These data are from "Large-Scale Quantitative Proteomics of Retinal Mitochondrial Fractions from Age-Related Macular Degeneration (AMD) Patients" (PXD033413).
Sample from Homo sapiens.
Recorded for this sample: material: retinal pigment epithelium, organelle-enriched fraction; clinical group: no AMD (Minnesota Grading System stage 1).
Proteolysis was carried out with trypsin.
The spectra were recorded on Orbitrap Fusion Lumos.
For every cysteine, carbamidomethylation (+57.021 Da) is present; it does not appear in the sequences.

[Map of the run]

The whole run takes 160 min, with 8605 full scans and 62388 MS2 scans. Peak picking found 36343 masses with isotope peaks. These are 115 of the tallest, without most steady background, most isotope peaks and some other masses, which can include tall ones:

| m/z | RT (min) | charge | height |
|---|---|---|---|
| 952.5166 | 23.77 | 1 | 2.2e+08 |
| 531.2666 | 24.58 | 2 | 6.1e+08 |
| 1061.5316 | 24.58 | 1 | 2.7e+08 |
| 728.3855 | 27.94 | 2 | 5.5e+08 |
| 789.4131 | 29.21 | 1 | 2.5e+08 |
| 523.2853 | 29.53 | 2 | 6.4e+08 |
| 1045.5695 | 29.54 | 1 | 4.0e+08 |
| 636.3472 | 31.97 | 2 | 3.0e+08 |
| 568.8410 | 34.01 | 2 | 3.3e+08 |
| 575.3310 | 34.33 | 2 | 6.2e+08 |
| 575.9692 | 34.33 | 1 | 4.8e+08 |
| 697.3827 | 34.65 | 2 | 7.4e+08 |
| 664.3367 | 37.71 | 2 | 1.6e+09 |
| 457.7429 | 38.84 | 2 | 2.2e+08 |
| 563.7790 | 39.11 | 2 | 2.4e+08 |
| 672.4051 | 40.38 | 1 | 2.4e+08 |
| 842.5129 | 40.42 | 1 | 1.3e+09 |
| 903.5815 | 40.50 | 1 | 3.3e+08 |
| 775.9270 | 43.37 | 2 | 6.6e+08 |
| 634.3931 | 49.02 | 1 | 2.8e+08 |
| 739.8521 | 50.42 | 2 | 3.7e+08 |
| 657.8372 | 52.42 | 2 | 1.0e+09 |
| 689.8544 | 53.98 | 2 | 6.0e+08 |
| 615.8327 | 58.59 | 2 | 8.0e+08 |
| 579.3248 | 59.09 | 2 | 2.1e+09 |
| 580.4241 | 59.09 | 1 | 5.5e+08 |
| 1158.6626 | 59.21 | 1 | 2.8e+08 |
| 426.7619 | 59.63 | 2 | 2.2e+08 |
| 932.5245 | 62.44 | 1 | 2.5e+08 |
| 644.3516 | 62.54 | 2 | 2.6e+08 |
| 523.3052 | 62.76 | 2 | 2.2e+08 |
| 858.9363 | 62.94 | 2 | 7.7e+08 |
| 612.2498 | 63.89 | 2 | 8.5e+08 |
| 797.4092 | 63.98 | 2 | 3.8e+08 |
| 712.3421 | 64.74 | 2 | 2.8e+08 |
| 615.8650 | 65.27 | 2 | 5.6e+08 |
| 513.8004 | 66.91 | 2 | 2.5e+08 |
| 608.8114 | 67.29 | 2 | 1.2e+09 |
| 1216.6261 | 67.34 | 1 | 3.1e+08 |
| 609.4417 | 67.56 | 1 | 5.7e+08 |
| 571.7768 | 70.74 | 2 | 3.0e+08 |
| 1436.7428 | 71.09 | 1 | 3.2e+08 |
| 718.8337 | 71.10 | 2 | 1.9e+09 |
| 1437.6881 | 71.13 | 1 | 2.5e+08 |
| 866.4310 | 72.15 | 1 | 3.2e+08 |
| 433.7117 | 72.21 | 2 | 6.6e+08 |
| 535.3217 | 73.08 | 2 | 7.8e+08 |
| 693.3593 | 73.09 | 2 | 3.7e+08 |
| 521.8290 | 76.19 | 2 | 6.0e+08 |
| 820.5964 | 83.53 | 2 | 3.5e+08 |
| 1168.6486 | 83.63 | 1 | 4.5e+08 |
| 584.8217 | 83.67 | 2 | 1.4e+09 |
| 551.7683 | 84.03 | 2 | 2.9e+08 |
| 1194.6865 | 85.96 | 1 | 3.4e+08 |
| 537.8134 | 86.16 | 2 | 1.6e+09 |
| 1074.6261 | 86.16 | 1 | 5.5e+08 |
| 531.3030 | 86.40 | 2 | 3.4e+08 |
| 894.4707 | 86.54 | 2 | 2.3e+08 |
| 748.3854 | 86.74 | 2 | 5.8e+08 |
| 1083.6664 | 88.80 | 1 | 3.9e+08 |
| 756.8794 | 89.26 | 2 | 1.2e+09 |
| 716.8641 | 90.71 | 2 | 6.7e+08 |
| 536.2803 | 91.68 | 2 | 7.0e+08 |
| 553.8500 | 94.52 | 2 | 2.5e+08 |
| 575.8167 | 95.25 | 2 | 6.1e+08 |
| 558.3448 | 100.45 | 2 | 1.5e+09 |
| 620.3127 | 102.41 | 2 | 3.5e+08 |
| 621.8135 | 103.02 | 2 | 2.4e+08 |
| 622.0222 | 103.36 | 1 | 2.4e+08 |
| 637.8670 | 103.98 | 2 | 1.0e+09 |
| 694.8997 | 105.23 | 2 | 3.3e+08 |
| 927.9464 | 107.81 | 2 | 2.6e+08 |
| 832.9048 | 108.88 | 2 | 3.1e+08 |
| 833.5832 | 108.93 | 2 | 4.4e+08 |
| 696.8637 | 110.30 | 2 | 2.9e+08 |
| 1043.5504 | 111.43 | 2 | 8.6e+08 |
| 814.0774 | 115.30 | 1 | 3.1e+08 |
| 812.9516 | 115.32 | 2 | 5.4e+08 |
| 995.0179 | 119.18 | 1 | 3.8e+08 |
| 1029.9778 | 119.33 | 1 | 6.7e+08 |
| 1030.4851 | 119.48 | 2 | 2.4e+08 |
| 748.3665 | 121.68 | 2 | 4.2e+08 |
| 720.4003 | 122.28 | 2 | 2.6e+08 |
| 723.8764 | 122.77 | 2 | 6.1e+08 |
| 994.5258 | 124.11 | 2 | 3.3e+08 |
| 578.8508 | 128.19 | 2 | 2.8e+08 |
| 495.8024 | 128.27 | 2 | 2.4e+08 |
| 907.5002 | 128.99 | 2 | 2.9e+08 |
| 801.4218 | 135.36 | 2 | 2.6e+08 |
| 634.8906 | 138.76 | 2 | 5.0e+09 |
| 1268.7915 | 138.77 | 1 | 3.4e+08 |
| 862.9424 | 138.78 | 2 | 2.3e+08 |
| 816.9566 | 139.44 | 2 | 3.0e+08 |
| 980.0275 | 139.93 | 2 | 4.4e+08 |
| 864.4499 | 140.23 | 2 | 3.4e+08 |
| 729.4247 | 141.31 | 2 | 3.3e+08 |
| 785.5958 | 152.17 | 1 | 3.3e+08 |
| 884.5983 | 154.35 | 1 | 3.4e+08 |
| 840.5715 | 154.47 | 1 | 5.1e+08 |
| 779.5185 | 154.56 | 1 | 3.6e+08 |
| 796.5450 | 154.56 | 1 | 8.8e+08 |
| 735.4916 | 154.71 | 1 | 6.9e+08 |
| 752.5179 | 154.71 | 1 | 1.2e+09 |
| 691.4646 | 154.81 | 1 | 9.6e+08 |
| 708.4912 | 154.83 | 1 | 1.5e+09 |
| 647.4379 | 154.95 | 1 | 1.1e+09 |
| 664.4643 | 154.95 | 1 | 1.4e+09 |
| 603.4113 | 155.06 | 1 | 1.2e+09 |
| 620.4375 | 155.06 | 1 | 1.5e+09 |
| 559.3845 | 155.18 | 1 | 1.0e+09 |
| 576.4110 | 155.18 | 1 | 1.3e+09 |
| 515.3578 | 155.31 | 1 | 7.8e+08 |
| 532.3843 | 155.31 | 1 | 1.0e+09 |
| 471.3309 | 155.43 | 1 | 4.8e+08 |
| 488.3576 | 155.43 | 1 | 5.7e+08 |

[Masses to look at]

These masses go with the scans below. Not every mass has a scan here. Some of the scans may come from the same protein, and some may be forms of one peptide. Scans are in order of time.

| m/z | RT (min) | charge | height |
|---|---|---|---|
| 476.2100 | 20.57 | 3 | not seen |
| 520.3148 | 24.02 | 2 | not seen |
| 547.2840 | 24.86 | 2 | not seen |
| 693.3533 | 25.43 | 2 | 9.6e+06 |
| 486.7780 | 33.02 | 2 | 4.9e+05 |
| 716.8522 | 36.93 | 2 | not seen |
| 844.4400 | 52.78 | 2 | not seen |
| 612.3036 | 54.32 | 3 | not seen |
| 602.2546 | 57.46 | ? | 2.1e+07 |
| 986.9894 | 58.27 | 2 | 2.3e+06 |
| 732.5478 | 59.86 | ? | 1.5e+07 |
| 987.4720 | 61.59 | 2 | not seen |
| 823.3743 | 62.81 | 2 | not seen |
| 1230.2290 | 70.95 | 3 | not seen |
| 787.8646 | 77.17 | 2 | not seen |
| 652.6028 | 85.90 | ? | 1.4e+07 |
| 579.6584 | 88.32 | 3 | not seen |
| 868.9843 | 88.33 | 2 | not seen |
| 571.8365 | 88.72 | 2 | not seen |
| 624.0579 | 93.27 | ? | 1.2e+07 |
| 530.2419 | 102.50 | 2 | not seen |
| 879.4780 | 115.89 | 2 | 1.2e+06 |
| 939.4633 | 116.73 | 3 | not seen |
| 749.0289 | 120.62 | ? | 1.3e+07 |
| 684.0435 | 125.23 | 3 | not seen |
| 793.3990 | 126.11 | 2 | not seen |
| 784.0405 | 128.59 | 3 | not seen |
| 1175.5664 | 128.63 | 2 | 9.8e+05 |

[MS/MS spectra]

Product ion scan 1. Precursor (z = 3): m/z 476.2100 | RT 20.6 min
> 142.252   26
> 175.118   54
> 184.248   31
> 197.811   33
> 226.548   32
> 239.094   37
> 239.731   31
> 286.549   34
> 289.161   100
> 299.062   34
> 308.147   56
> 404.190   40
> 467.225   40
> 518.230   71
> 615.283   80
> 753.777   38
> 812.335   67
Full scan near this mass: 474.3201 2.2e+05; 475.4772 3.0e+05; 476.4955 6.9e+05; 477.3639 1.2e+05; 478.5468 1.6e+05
Likeliest peptide: SIHETEDPNDNR
ID confidence: very strong, 99%
Protein: Sodium/potassium-transporting ATPase subunit alpha-3 (ATP1A3, P13637)
Fragment ions:
175.118 y1 +R
289.161 y2 +N
404.190 y3 +D
518.230 y4 +N
615.283 y5 +P
308.147 y5(2+)
467.225 b4
812.335 b7 +TED

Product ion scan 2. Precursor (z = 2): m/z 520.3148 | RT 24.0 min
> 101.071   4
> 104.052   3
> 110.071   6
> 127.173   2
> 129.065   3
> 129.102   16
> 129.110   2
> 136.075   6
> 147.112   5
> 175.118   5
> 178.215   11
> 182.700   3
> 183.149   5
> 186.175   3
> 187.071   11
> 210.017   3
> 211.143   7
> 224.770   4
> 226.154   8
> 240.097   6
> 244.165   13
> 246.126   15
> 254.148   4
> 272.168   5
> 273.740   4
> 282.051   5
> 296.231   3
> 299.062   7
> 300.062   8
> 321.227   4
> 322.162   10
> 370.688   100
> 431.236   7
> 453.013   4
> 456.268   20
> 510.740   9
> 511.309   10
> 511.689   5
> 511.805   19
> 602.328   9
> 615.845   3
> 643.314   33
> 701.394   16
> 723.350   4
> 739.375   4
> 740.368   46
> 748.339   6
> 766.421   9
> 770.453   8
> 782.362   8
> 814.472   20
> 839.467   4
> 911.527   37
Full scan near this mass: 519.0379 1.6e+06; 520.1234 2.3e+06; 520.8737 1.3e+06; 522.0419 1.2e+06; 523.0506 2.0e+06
Likeliest peptide: KPLVQTTPR
ID confidence: very strong, 99%
Protein: E3 ubiquitin ligase RNF121 (RNF121, Q9H920)
Fragment ions:
175.118 y1 +R
272.168 y2 +P
602.328 y5 +QTT
701.394 y6 +V
814.472 y7 +L
911.527 y8 +P
456.268 y8(2+)
226.154 b2 +KP
321.227 b3-18
211.143 b4-17(2+)
511.309 prec-18(2+)
511.805 prec-17(2+)
101.071 Q immonium

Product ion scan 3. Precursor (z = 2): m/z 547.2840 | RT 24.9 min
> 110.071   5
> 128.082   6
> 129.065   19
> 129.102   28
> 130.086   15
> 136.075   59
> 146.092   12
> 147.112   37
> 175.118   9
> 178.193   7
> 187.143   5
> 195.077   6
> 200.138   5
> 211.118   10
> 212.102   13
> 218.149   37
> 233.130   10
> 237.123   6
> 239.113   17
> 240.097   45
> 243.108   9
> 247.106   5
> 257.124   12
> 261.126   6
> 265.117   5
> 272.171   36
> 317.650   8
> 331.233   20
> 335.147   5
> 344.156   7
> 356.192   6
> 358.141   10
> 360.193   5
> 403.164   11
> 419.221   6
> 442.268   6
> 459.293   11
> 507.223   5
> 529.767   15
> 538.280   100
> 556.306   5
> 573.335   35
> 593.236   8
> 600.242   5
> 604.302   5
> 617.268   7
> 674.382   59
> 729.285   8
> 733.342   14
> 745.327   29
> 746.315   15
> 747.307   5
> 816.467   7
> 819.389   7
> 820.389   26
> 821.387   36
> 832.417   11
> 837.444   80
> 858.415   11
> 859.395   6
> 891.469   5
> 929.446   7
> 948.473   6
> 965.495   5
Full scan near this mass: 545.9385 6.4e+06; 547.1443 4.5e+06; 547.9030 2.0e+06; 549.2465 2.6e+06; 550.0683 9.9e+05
Likeliest peptide: QQYTNQLAK
ID confidence: very strong, 99%
Protein: Syntaxin-7 (STX7, O15400)
Fragment ions:
147.112 y1 +K
218.149 y2 +A
331.233 y3 +L
459.293 y4 +Q
573.335 y5 +N
674.382 y6 +T
837.444 y7 +Y
965.495 y8 +Q
257.124 b2 +QQ
129.102 y1-18
130.086 y1-17
200.138 y2-18
442.268 y4-17
556.306 y5-17
948.473 y8-17
239.113 b2-18
240.097 b2-17
403.164 b3-17
617.268 b5-18
745.327 b6-18
746.315 b6-17
858.415 b7-18
859.395 b7-17
929.446 b8-18
538.280 prec-18(2+)
237.123 int(YT-28)
243.108 int(NQ)
247.106 int(YT-18)
265.117 int(YT)
344.156 int(TNQ)
356.192 int(NQL)
136.075 Y immonium

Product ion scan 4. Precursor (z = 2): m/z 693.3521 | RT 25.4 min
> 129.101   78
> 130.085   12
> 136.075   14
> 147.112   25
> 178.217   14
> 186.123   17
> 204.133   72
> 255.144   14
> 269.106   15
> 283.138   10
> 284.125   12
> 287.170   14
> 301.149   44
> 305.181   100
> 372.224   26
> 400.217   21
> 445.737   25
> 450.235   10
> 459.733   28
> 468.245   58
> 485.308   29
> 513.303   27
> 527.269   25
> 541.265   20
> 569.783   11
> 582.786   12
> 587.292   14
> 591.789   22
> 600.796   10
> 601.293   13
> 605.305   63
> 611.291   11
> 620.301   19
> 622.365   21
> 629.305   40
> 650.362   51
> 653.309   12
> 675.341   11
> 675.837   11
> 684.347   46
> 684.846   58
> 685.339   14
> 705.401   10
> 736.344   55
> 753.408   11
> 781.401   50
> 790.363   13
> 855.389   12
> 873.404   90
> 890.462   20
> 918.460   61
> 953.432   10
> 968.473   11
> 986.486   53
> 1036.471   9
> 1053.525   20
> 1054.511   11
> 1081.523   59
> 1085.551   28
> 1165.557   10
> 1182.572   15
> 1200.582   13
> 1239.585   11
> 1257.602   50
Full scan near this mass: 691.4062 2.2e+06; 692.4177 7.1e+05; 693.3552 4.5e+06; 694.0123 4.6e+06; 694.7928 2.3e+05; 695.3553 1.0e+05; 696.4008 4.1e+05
Likeliest peptide: KGDVLHMHYTGK
ID confidence: very strong, 99%
Protein: Peptidyl-prolyl cis-trans isomerase FKBP2 (FKBP2, P26885)
Fragment ions:
147.112 y1 +K
204.133 y2 +G
305.181 y3 +T
468.245 y4 +Y
605.305 y5 +H
736.344 y6 +M
873.404 y7 +H
986.486 y8 +L
1085.551 y9 +V
1200.582 y10 +D
600.796 y10(2+)
1257.602 y11 +G
629.305 y11(2+)
186.123 b2 +KG
301.149 b3 +D
400.217 b4 +V
513.303 b5 +L
650.362 b6 +H
781.401 b7 +M
918.460 b8 +H
459.733 b8(2+)
1081.523 b9 +Y
541.265 b9(2+)
1182.572 b10 +T
591.789 b10(2+)
1239.585 b11 +G
620.301 b11(2+)
129.101 y1-18
130.085 y1-17
287.170 y3-18
450.235 y4-18
587.292 y5-18
855.389 y7-18
968.473 y8-18
283.138 b3-18
284.125 b3-17
582.786 b10-18(2+)
611.291 b11-18(2+)
372.224 a4
485.308 a5
622.365 a6
753.408 a7
890.462 a8
1053.525 a9
684.347 prec-18(2+)
684.846 prec-17(2+)
269.106 int(HM)
136.075 Y immonium
601.293 y10(2+)+i

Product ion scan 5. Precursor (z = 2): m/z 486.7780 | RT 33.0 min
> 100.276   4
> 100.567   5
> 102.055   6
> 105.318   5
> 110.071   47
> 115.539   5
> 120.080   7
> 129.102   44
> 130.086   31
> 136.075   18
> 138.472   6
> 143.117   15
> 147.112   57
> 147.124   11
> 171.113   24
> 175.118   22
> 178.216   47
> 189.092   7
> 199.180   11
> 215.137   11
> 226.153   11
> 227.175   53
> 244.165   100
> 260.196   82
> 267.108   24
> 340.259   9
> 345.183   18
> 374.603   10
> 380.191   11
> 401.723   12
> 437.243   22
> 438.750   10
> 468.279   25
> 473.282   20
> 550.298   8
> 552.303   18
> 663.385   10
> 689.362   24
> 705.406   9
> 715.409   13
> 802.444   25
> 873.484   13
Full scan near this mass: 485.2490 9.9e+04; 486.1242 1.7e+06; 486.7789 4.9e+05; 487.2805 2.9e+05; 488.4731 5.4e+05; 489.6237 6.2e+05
Likeliest peptide: VALHELYK
ID confidence: very strong, 99%
Protein: Plexin-B1 (PLXNB1, O43157)
Fragment ions:
147.112 y1 +K
552.303 y4 +ELY
689.362 y5 +H
345.183 y5(2+)
802.444 y6 +L
401.723 y6(2+)
873.484 y7 +A
437.243 y7(2+)
171.113 b2 +VA
550.298 b5 +LHE
663.385 b6 +L
129.102 y1-18
130.086 y1-17
143.117 a2
380.191 int(LHE)
102.055 E immonium
110.071 H immonium
136.075 Y immonium

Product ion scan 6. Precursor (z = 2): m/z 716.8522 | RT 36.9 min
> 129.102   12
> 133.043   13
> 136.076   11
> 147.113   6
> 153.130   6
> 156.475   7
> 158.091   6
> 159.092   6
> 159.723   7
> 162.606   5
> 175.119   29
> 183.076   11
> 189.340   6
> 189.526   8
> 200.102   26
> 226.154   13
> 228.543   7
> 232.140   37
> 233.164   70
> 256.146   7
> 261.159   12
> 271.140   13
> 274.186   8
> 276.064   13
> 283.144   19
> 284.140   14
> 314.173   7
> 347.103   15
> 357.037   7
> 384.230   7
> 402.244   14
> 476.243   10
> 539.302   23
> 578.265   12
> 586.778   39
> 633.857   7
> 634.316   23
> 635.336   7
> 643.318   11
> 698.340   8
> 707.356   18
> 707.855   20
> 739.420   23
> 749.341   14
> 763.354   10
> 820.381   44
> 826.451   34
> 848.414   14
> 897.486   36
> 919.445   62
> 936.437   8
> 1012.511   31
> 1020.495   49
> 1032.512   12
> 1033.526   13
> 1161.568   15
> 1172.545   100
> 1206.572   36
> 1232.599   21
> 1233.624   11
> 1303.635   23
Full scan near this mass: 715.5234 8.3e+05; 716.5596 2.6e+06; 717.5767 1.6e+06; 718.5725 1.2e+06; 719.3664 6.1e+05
Likeliest peptide: FICDASSLHQVR
ID confidence: very strong, 99%
Protein: Translational activator of cytochrome c oxidase 1 (TACO1, Q9BSH4)
Fragment ions:
175.119 y1 +R
274.186 y2 +V
402.244 y3 +Q
539.302 y4 +H
739.420 y6 +SL
826.451 y7 +S
897.486 y8 +A
1012.511 y9 +D
1172.545 y10 +C
586.778 y10(2+)
643.318 y11(2+) +I
261.159 b2 +FI
158.091 y1-17
578.265 y10-17(2+)
634.316 y11-18(2+)
233.164 a2
276.064 int(CD)
347.103 int(CDA)
133.043 C(cam) immonium
Probable second peptide in the scan: KPWTAVDTSVDGR/2 at m/z 716.36, with b2 226.154, y2 232.140, y7 749.341, y8 848.414, y9 919.445, y10 1020.495, y11 1206.572

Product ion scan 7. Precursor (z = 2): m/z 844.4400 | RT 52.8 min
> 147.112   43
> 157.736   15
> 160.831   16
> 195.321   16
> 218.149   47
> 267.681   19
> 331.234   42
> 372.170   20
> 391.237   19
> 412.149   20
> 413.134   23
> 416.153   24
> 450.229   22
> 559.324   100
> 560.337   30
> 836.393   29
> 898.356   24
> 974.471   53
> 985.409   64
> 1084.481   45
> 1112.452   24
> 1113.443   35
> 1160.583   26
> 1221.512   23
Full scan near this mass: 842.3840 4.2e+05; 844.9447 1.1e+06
Likeliest peptide: not identified

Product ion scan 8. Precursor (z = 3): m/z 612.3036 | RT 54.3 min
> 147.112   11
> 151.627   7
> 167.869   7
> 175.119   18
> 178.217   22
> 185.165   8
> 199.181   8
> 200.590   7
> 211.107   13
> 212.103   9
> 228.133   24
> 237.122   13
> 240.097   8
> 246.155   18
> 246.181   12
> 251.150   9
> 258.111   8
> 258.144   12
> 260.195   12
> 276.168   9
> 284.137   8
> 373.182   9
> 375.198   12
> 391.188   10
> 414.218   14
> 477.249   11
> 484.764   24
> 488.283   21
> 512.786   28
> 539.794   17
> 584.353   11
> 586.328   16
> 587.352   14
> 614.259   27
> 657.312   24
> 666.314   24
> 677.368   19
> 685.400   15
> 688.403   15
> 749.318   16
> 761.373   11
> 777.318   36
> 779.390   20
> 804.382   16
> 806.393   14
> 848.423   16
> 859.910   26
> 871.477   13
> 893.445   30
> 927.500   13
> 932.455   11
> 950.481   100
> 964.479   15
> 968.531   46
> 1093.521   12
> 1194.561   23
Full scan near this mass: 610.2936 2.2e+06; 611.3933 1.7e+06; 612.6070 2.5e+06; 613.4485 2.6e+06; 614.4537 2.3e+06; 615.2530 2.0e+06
Likeliest peptide: VQYIHTEASESLCGLK
ID confidence: very strong, 99%
Protein: Metalloproteinase inhibitor 3 (TIMP3, P35625)
Fragment ions:
147.112 y1 +K
260.195 y2 +L
477.249 y4 +CG
677.368 y6 +SL
806.393 y7 +E
893.445 y8 +S
964.479 y9 +A
1093.521 y10 +E
1194.561 y11 +T
666.314 y12(2+) +H
804.382 y14(2+) +YI
228.133 b2 +VQ
657.312 y12-18(2+)
859.910 y15-17(2+)
211.107 b2-17
373.182 b3-18

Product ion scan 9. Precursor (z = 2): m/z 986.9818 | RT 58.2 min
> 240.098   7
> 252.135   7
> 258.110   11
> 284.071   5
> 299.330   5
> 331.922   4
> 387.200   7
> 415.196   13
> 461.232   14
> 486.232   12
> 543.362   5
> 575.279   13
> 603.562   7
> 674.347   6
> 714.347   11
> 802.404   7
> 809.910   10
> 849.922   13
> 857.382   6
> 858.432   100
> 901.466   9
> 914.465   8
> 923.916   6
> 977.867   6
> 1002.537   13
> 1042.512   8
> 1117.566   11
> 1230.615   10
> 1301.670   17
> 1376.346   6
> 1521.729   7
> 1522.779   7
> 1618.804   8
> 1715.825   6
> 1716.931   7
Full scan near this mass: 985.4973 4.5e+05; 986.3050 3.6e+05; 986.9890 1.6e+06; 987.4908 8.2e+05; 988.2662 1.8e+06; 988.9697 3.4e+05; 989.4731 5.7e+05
Likeliest peptide: EQPPGYAIDTVQVNGQEK
ID confidence: very strong, 99%
Protein: Mitochondrial Rho GTPase 2 (RHOT2, Q8IXI1)
Fragment ions:
461.232 y4
575.279 y5 +N
674.347 y6 +V
802.404 y7 +Q
901.466 y8 +V
1002.537 y9 +T
1117.566 y10 +D
1230.615 y11 +I
1301.670 y12 +A
1521.729 y14 +GY
1618.804 y15 +P
809.910 y15(2+)
858.432 y16(2+) +P
258.110 b2 +EQ
849.922 y16-17(2+)
240.098 b2-18
252.135 int(PPG)
415.196 int(PPGY)
486.232 int(PPGYA)

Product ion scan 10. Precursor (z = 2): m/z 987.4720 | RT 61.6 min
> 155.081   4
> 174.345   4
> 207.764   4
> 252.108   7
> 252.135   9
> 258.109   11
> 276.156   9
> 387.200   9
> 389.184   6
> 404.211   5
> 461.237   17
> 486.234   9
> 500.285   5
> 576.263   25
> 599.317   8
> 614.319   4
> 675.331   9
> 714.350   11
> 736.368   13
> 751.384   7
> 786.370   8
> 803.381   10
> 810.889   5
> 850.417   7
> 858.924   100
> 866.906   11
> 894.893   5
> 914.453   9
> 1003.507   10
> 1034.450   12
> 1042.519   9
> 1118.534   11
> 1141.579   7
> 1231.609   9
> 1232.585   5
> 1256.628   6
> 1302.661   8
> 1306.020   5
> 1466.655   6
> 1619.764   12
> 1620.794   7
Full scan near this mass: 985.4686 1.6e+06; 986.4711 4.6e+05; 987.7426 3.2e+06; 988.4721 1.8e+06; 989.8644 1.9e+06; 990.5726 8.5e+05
Compared with scan 9, the neutral mass is about 0.98 Da heavier. Shared peaks include scan 9's b2 and y4. Moved by the same mass: scan 9's y5 to 576.263, y6 to 675.331, y7 to 803.381, y9 to 1003.507, y10 to 1118.534.
Likeliest peptide: EQPPGYAIDTVQVN(+0.98)GQEK
ID confidence: very strong, 99%
Protein: Mitochondrial Rho GTPase 2 (RHOT2, Q8IXI1)
Fragment ions:
276.156 y2 +EK
404.211 y3 +Q
461.237 y4 +G
576.263 y5 +N(+0.98)
675.331 y6 +V
803.381 y7 +Q
1003.507 y9 +TV
1118.534 y10 +D
1231.609 y11 +I
1302.661 y12 +A
858.924 y16(2+)
258.109 b2 +EQ
786.370 y7-17
850.417 y16-17(2+)
914.453 y17-17(2+)
155.081 int(PG)
252.135 int(PPG)
389.184 int(PGYA)
486.234 int(PPGYA)
599.317 int(PPGYAI)

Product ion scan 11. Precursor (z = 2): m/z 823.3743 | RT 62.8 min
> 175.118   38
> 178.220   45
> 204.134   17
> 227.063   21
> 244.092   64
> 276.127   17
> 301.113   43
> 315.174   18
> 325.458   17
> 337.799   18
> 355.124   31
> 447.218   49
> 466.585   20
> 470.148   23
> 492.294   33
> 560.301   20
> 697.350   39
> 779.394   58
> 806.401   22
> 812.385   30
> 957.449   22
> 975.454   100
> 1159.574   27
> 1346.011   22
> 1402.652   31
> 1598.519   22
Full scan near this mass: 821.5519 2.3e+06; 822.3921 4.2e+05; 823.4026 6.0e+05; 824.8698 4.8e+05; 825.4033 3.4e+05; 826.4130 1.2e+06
Likeliest peptide: DQGADAIYDHINEGK
ID confidence: very strong, 99%
Protein: Cytochrome b-c1 complex subunit 9 (UQCR10, Q9UDW1)
Fragment ions:
204.134 y2 +GK
447.218 y4 +NE
560.301 y5 +I
812.385 y7 +DH
975.454 y8 +Y
1159.574 y10 +AI
1402.652 y13 +GAD
244.092 b2 +DQ
301.113 b3 +G
957.449 y8-18
227.063 b2-17
355.124 b4-17
470.148 b5-17

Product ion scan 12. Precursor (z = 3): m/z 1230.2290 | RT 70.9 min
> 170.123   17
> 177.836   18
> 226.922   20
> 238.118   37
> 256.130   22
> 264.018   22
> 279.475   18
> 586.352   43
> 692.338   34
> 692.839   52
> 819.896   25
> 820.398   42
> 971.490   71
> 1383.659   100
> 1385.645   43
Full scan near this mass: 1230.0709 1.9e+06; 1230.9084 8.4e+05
Likeliest peptide: no peptide assigned

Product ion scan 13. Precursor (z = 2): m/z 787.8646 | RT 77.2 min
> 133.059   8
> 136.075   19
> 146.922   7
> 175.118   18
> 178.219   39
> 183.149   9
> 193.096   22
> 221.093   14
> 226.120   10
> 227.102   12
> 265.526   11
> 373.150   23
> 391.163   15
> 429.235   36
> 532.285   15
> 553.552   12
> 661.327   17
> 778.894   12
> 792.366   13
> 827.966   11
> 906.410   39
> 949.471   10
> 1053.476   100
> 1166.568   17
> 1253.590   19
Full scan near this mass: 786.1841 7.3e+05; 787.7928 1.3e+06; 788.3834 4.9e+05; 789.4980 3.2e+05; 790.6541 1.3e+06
Likeliest peptide: GYTSIFNMETQQR
ID confidence: very strong, 99%
Protein: Striatin (STRN, O43815)
Fragment ions:
175.118 y1 +R
532.285 y4 +TQQ
661.327 y5 +E
792.366 y6 +M
906.410 y7 +N
1053.476 y8 +F
1166.568 y9 +I
1253.590 y10 +S
221.093 b2 +GY
391.163 b4-18
193.096 a2
136.075 Y immonium

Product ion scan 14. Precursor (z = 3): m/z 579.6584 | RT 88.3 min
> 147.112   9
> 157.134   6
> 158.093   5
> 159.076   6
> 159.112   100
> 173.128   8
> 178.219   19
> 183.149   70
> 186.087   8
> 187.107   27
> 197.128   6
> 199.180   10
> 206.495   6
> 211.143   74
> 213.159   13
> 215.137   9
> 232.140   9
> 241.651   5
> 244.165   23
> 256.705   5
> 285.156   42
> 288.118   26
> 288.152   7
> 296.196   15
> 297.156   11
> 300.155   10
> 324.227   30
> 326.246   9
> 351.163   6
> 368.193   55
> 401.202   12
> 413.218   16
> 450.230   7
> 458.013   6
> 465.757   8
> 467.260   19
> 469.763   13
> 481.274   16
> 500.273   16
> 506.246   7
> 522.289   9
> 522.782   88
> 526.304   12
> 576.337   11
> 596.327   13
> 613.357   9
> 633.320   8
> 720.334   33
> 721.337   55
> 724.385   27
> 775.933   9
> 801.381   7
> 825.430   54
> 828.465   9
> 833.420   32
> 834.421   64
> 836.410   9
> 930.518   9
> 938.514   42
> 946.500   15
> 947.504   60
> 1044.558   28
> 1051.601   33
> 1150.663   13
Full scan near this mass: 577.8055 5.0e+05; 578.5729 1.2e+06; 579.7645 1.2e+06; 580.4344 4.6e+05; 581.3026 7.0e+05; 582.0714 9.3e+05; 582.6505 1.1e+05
Likeliest peptide: SVTGEIVLITGAGHGIGR
ID confidence: very strong, 99%
Protein: Estradiol 17-beta-dehydrogenase 11 (HSD17B11, Q8NBQ5)
Fragment ions:
232.140 y2 +GR
596.327 y6
724.385 y8 +GA
825.430 y9 +T
413.218 y9(2+)
938.514 y10 +I
469.763 y10(2+)
1051.601 y11 +L
526.304 y11(2+)
1150.663 y12 +V
775.933 y16(2+)
187.107 b2 +SV
288.152 b3 +T
158.093 y1-17
159.112 a2
186.087 int(GAG)
288.118 int(TGE)
300.155 int(GEI)
401.202 int(TGEI)

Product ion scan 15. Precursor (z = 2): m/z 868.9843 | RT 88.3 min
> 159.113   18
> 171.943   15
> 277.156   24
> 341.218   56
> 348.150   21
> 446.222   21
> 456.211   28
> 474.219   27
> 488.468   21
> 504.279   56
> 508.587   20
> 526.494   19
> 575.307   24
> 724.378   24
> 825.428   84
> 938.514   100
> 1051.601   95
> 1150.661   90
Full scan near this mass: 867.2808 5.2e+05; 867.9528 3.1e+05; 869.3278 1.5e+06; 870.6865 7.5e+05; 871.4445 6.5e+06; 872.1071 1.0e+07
Same neutral mass as scan 14, at another charge and at about the same time. Shared peaks include scan 14's y8, y9, y10, y11 and y12.
Likeliest peptide: SVTGEIVLITGAGHGIGR
ID confidence: strong, 90%
Protein: Estradiol 17-beta-dehydrogenase 11 (HSD17B11, Q8NBQ5)
Fragment ions:
724.378 y8
825.428 y9 +T
938.514 y10 +I
1051.601 y11 +L
1150.661 y12 +V
474.219 b5
456.211 b5-18
159.113 a2
446.222 a5

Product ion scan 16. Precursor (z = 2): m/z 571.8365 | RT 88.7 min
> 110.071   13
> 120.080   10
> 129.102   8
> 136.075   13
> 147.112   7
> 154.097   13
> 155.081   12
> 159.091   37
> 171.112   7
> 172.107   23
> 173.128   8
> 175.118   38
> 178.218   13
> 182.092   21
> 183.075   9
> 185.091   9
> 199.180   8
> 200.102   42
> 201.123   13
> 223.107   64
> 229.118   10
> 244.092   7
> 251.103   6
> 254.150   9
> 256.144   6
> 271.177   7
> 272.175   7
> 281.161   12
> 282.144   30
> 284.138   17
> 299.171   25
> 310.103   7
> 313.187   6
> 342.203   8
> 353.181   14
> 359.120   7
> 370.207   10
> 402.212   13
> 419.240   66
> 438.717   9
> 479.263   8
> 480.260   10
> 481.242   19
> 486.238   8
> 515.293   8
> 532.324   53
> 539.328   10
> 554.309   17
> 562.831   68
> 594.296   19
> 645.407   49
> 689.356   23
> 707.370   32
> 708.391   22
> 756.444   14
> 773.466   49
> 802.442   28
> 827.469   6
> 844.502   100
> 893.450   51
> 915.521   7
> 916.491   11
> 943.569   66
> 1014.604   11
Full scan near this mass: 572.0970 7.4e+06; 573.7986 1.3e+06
Likeliest peptide: QAVAQILPFR
ID confidence: very strong, 99%
Protein: GDH/6PGL endoplasmic bifunctional protein (H6PD, O95479)
Fragment ions:
175.118 y1 +R
419.240 y3 +PF
532.324 y4 +L
645.407 y5 +I
773.466 y6 +Q
844.502 y7 +A
943.569 y8 +V
1014.604 y9 +A
200.102 b2 +QA
299.171 b3 +V
370.207 b4 +A
402.212 y3-17
515.293 y4-17
756.444 y6-17
827.469 y7-17
182.092 b2-18
183.075 b2-17
281.161 b3-18
282.144 b3-17
353.181 b4-17
480.260 b5-18
481.242 b5-17
172.107 a2
271.177 a3
562.831 prec-18(2+)
171.112 int(AV)
313.187 int(AQI)
120.080 F immonium

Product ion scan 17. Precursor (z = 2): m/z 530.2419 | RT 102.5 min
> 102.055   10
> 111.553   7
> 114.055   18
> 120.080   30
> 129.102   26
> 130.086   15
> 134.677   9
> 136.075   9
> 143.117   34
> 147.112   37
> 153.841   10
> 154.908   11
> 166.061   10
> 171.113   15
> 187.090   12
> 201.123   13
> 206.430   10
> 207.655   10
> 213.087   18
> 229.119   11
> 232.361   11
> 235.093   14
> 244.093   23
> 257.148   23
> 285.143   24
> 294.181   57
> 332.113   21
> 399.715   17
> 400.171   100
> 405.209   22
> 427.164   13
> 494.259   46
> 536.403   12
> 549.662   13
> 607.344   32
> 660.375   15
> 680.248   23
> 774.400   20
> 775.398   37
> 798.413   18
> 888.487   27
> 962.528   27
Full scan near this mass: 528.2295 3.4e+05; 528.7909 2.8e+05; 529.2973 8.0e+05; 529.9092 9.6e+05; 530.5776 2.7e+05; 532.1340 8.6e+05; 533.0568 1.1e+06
Likeliest peptide: unassigned

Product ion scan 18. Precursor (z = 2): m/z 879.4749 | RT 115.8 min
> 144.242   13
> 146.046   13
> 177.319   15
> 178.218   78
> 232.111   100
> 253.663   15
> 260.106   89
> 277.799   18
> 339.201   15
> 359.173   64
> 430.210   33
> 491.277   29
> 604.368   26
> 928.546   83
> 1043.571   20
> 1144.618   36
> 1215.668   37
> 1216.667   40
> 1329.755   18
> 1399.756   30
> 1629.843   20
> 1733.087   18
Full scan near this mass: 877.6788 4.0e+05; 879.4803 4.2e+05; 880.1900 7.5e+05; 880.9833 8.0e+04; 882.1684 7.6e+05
Likeliest peptide: CVVALATDPNILSLSGK
ID confidence: very strong, 99%
Protein: Dehydrogenase/reductase SDR family member 1 (DHRS1, Q96LJ7)
Fragment ions:
491.277 y5
604.368 y6 +L
928.546 y9 +PNI
1043.571 y10 +D
1144.618 y11 +T
1215.668 y12 +A
260.106 b2 +CV
359.173 b3 +V
430.210 b4 +A
232.111 a2
1216.667 y12+i

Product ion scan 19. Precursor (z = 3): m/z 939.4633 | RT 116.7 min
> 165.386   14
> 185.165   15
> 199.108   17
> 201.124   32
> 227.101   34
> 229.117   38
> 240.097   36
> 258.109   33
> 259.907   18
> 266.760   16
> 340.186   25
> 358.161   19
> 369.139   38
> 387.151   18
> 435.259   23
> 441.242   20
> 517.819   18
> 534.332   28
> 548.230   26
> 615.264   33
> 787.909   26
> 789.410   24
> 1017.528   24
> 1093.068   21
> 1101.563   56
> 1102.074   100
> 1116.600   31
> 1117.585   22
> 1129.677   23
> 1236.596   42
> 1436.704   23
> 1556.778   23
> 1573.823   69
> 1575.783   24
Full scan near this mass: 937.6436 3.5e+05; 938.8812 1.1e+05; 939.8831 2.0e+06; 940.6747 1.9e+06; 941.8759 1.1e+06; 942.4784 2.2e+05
Likeliest peptide: VEEQEPELTSTPNFVVEVIKNDDGK
ID confidence: strong, 90%
Protein: Complement component 1 Q subcomponent-binding protein, mitochondrial (C1QBP, Q07021)
Fragment ions:
548.230 y5
789.410 y7 +IK
1017.528 y9 +EV
1116.600 y10 +V
1573.823 y14
1101.563 y20(2+)
229.117 b2 +VE
358.161 b3 +E
615.264 b5 +QE
1556.778 y14-17
1093.068 y20-17(2+)
201.124 a2
340.186 int(PEL)
369.139 int(EEQ-18)
387.151 int(EEQ)
1102.074 y20(2+)+i

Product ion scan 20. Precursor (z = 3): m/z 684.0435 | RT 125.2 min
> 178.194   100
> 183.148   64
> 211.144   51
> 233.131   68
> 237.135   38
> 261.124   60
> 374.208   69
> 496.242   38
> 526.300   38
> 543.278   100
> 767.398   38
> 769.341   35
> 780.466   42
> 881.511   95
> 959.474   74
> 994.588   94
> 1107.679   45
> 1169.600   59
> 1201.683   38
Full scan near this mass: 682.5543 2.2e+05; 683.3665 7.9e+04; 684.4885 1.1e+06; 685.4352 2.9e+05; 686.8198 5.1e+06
Likeliest peptide: HVLLLGFTPLSESIPDSPK
ID confidence: strong, 90%
Protein: Fatty acid hydroxylase domain-containing protein 2 (FAXDC2, Q96IV6)
Fragment ions:
543.278 y5
959.474 y9
1169.600 y11 +PL
237.135 b2 +HV
780.466 b7
881.511 b8 +T

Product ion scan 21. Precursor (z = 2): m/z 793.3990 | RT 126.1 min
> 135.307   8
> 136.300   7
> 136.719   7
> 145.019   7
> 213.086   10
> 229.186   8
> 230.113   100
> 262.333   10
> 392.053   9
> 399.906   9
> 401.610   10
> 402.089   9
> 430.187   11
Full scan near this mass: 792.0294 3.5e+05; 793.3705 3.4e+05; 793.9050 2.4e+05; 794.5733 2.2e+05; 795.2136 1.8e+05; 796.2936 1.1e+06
Likeliest peptide: GTAAESGEEAARAIPR
ID confidence: weak, 60%
Other contenders: none of these (weak, 40%)
Protein: Beta/gamma crystallin domain-containing protein 1 (CRYBG1, Q9Y4K1), if the peptide is right
Fragment ions:
230.113 b3 +GTA
430.187 b5 +AE

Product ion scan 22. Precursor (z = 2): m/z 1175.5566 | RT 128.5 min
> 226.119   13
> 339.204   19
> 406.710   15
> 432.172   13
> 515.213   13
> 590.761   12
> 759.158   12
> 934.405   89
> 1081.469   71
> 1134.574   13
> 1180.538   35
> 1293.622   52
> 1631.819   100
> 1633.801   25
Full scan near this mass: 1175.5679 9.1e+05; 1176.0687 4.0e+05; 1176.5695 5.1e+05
Likeliest peptide: TTSGGEWPQILVFPEGTCTNR
ID confidence: strong, 90%
Protein: Lysophosphatidylcholine acyltransferase 2 (LPCAT2, Q7L5N7)
Fragment ions:
934.405 y8
1081.469 y9 +F
1180.538 y10 +V
1293.622 y11 +L
1631.819 y14 +PQI
515.213 b6-18
226.119 int(PQ)
339.204 int(PQI)

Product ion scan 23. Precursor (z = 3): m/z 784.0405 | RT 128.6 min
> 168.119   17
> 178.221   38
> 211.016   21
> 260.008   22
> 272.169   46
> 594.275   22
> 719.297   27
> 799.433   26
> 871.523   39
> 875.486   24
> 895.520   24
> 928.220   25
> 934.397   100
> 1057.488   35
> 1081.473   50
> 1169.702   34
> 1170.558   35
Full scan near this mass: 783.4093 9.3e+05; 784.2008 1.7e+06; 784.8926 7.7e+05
Likeliest peptide: TTSGGEWPQILVFPEGTCTNR
ID confidence: strong, 90%
Protein: Lysophosphatidylcholine acyltransferase 2 (LPCAT2, Q7L5N7)
Fragment ions:
934.397 y8
1081.473 y9 +F
719.297 b7
1057.488 b10 +PQI
1170.558 b11 +L

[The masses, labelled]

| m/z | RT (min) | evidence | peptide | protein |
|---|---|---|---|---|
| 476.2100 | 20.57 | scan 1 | SIHETEDPNDNR | ATP1A3 |
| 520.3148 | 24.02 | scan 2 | KPLVQTTPR | RNF121 |
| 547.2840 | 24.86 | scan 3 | QQYTNQLAK | STX7 |
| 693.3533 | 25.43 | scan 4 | KGDVLHMHYTGK | FKBP2 |
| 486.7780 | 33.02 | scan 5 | VALHELYK | PLXNB1 |
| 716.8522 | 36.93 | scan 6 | FICDASSLHQVR | TACO1 |
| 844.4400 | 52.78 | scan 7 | no label | - |
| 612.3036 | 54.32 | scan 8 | VQYIHTEASESLCGLK | TIMP3 |
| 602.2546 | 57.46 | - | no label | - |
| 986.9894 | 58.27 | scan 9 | EQPPGYAIDTVQVNGQEK | RHOT2 |
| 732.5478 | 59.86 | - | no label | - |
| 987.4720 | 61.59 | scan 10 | EQPPGYAIDTVQVN(+0.98)GQEK | RHOT2 |
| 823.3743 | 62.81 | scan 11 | DQGADAIYDHINEGK | UQCR10 |
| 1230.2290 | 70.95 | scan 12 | no label | - |
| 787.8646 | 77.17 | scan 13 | GYTSIFNMETQQR | STRN |
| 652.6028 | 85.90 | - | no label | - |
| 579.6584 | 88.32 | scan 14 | SVTGEIVLITGAGHGIGR | HSD17B11 |
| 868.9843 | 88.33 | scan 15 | SVTGEIVLITGAGHGIGR | HSD17B11 |
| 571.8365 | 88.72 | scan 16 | QAVAQILPFR | H6PD |
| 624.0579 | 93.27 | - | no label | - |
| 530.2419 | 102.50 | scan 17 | no label | - |
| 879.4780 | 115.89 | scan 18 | CVVALATDPNILSLSGK | DHRS1 |
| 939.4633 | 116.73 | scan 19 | VEEQEPELTSTPNFVVEVIKNDDGK | C1QBP |
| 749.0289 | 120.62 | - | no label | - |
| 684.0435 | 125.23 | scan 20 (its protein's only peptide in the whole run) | HVLLLGFTPLSESIPDSPK | FAXDC2 (rests on one peptide) |
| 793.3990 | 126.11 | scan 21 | GTAAESGEEAARAIPR (uncertain) | CRYBG1, if the peptide is right |
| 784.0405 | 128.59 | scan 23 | TTSGGEWPQILVFPEGTCTNR | LPCAT2 |
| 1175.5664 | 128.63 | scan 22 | TTSGGEWPQILVFPEGTCTNR | LPCAT2 |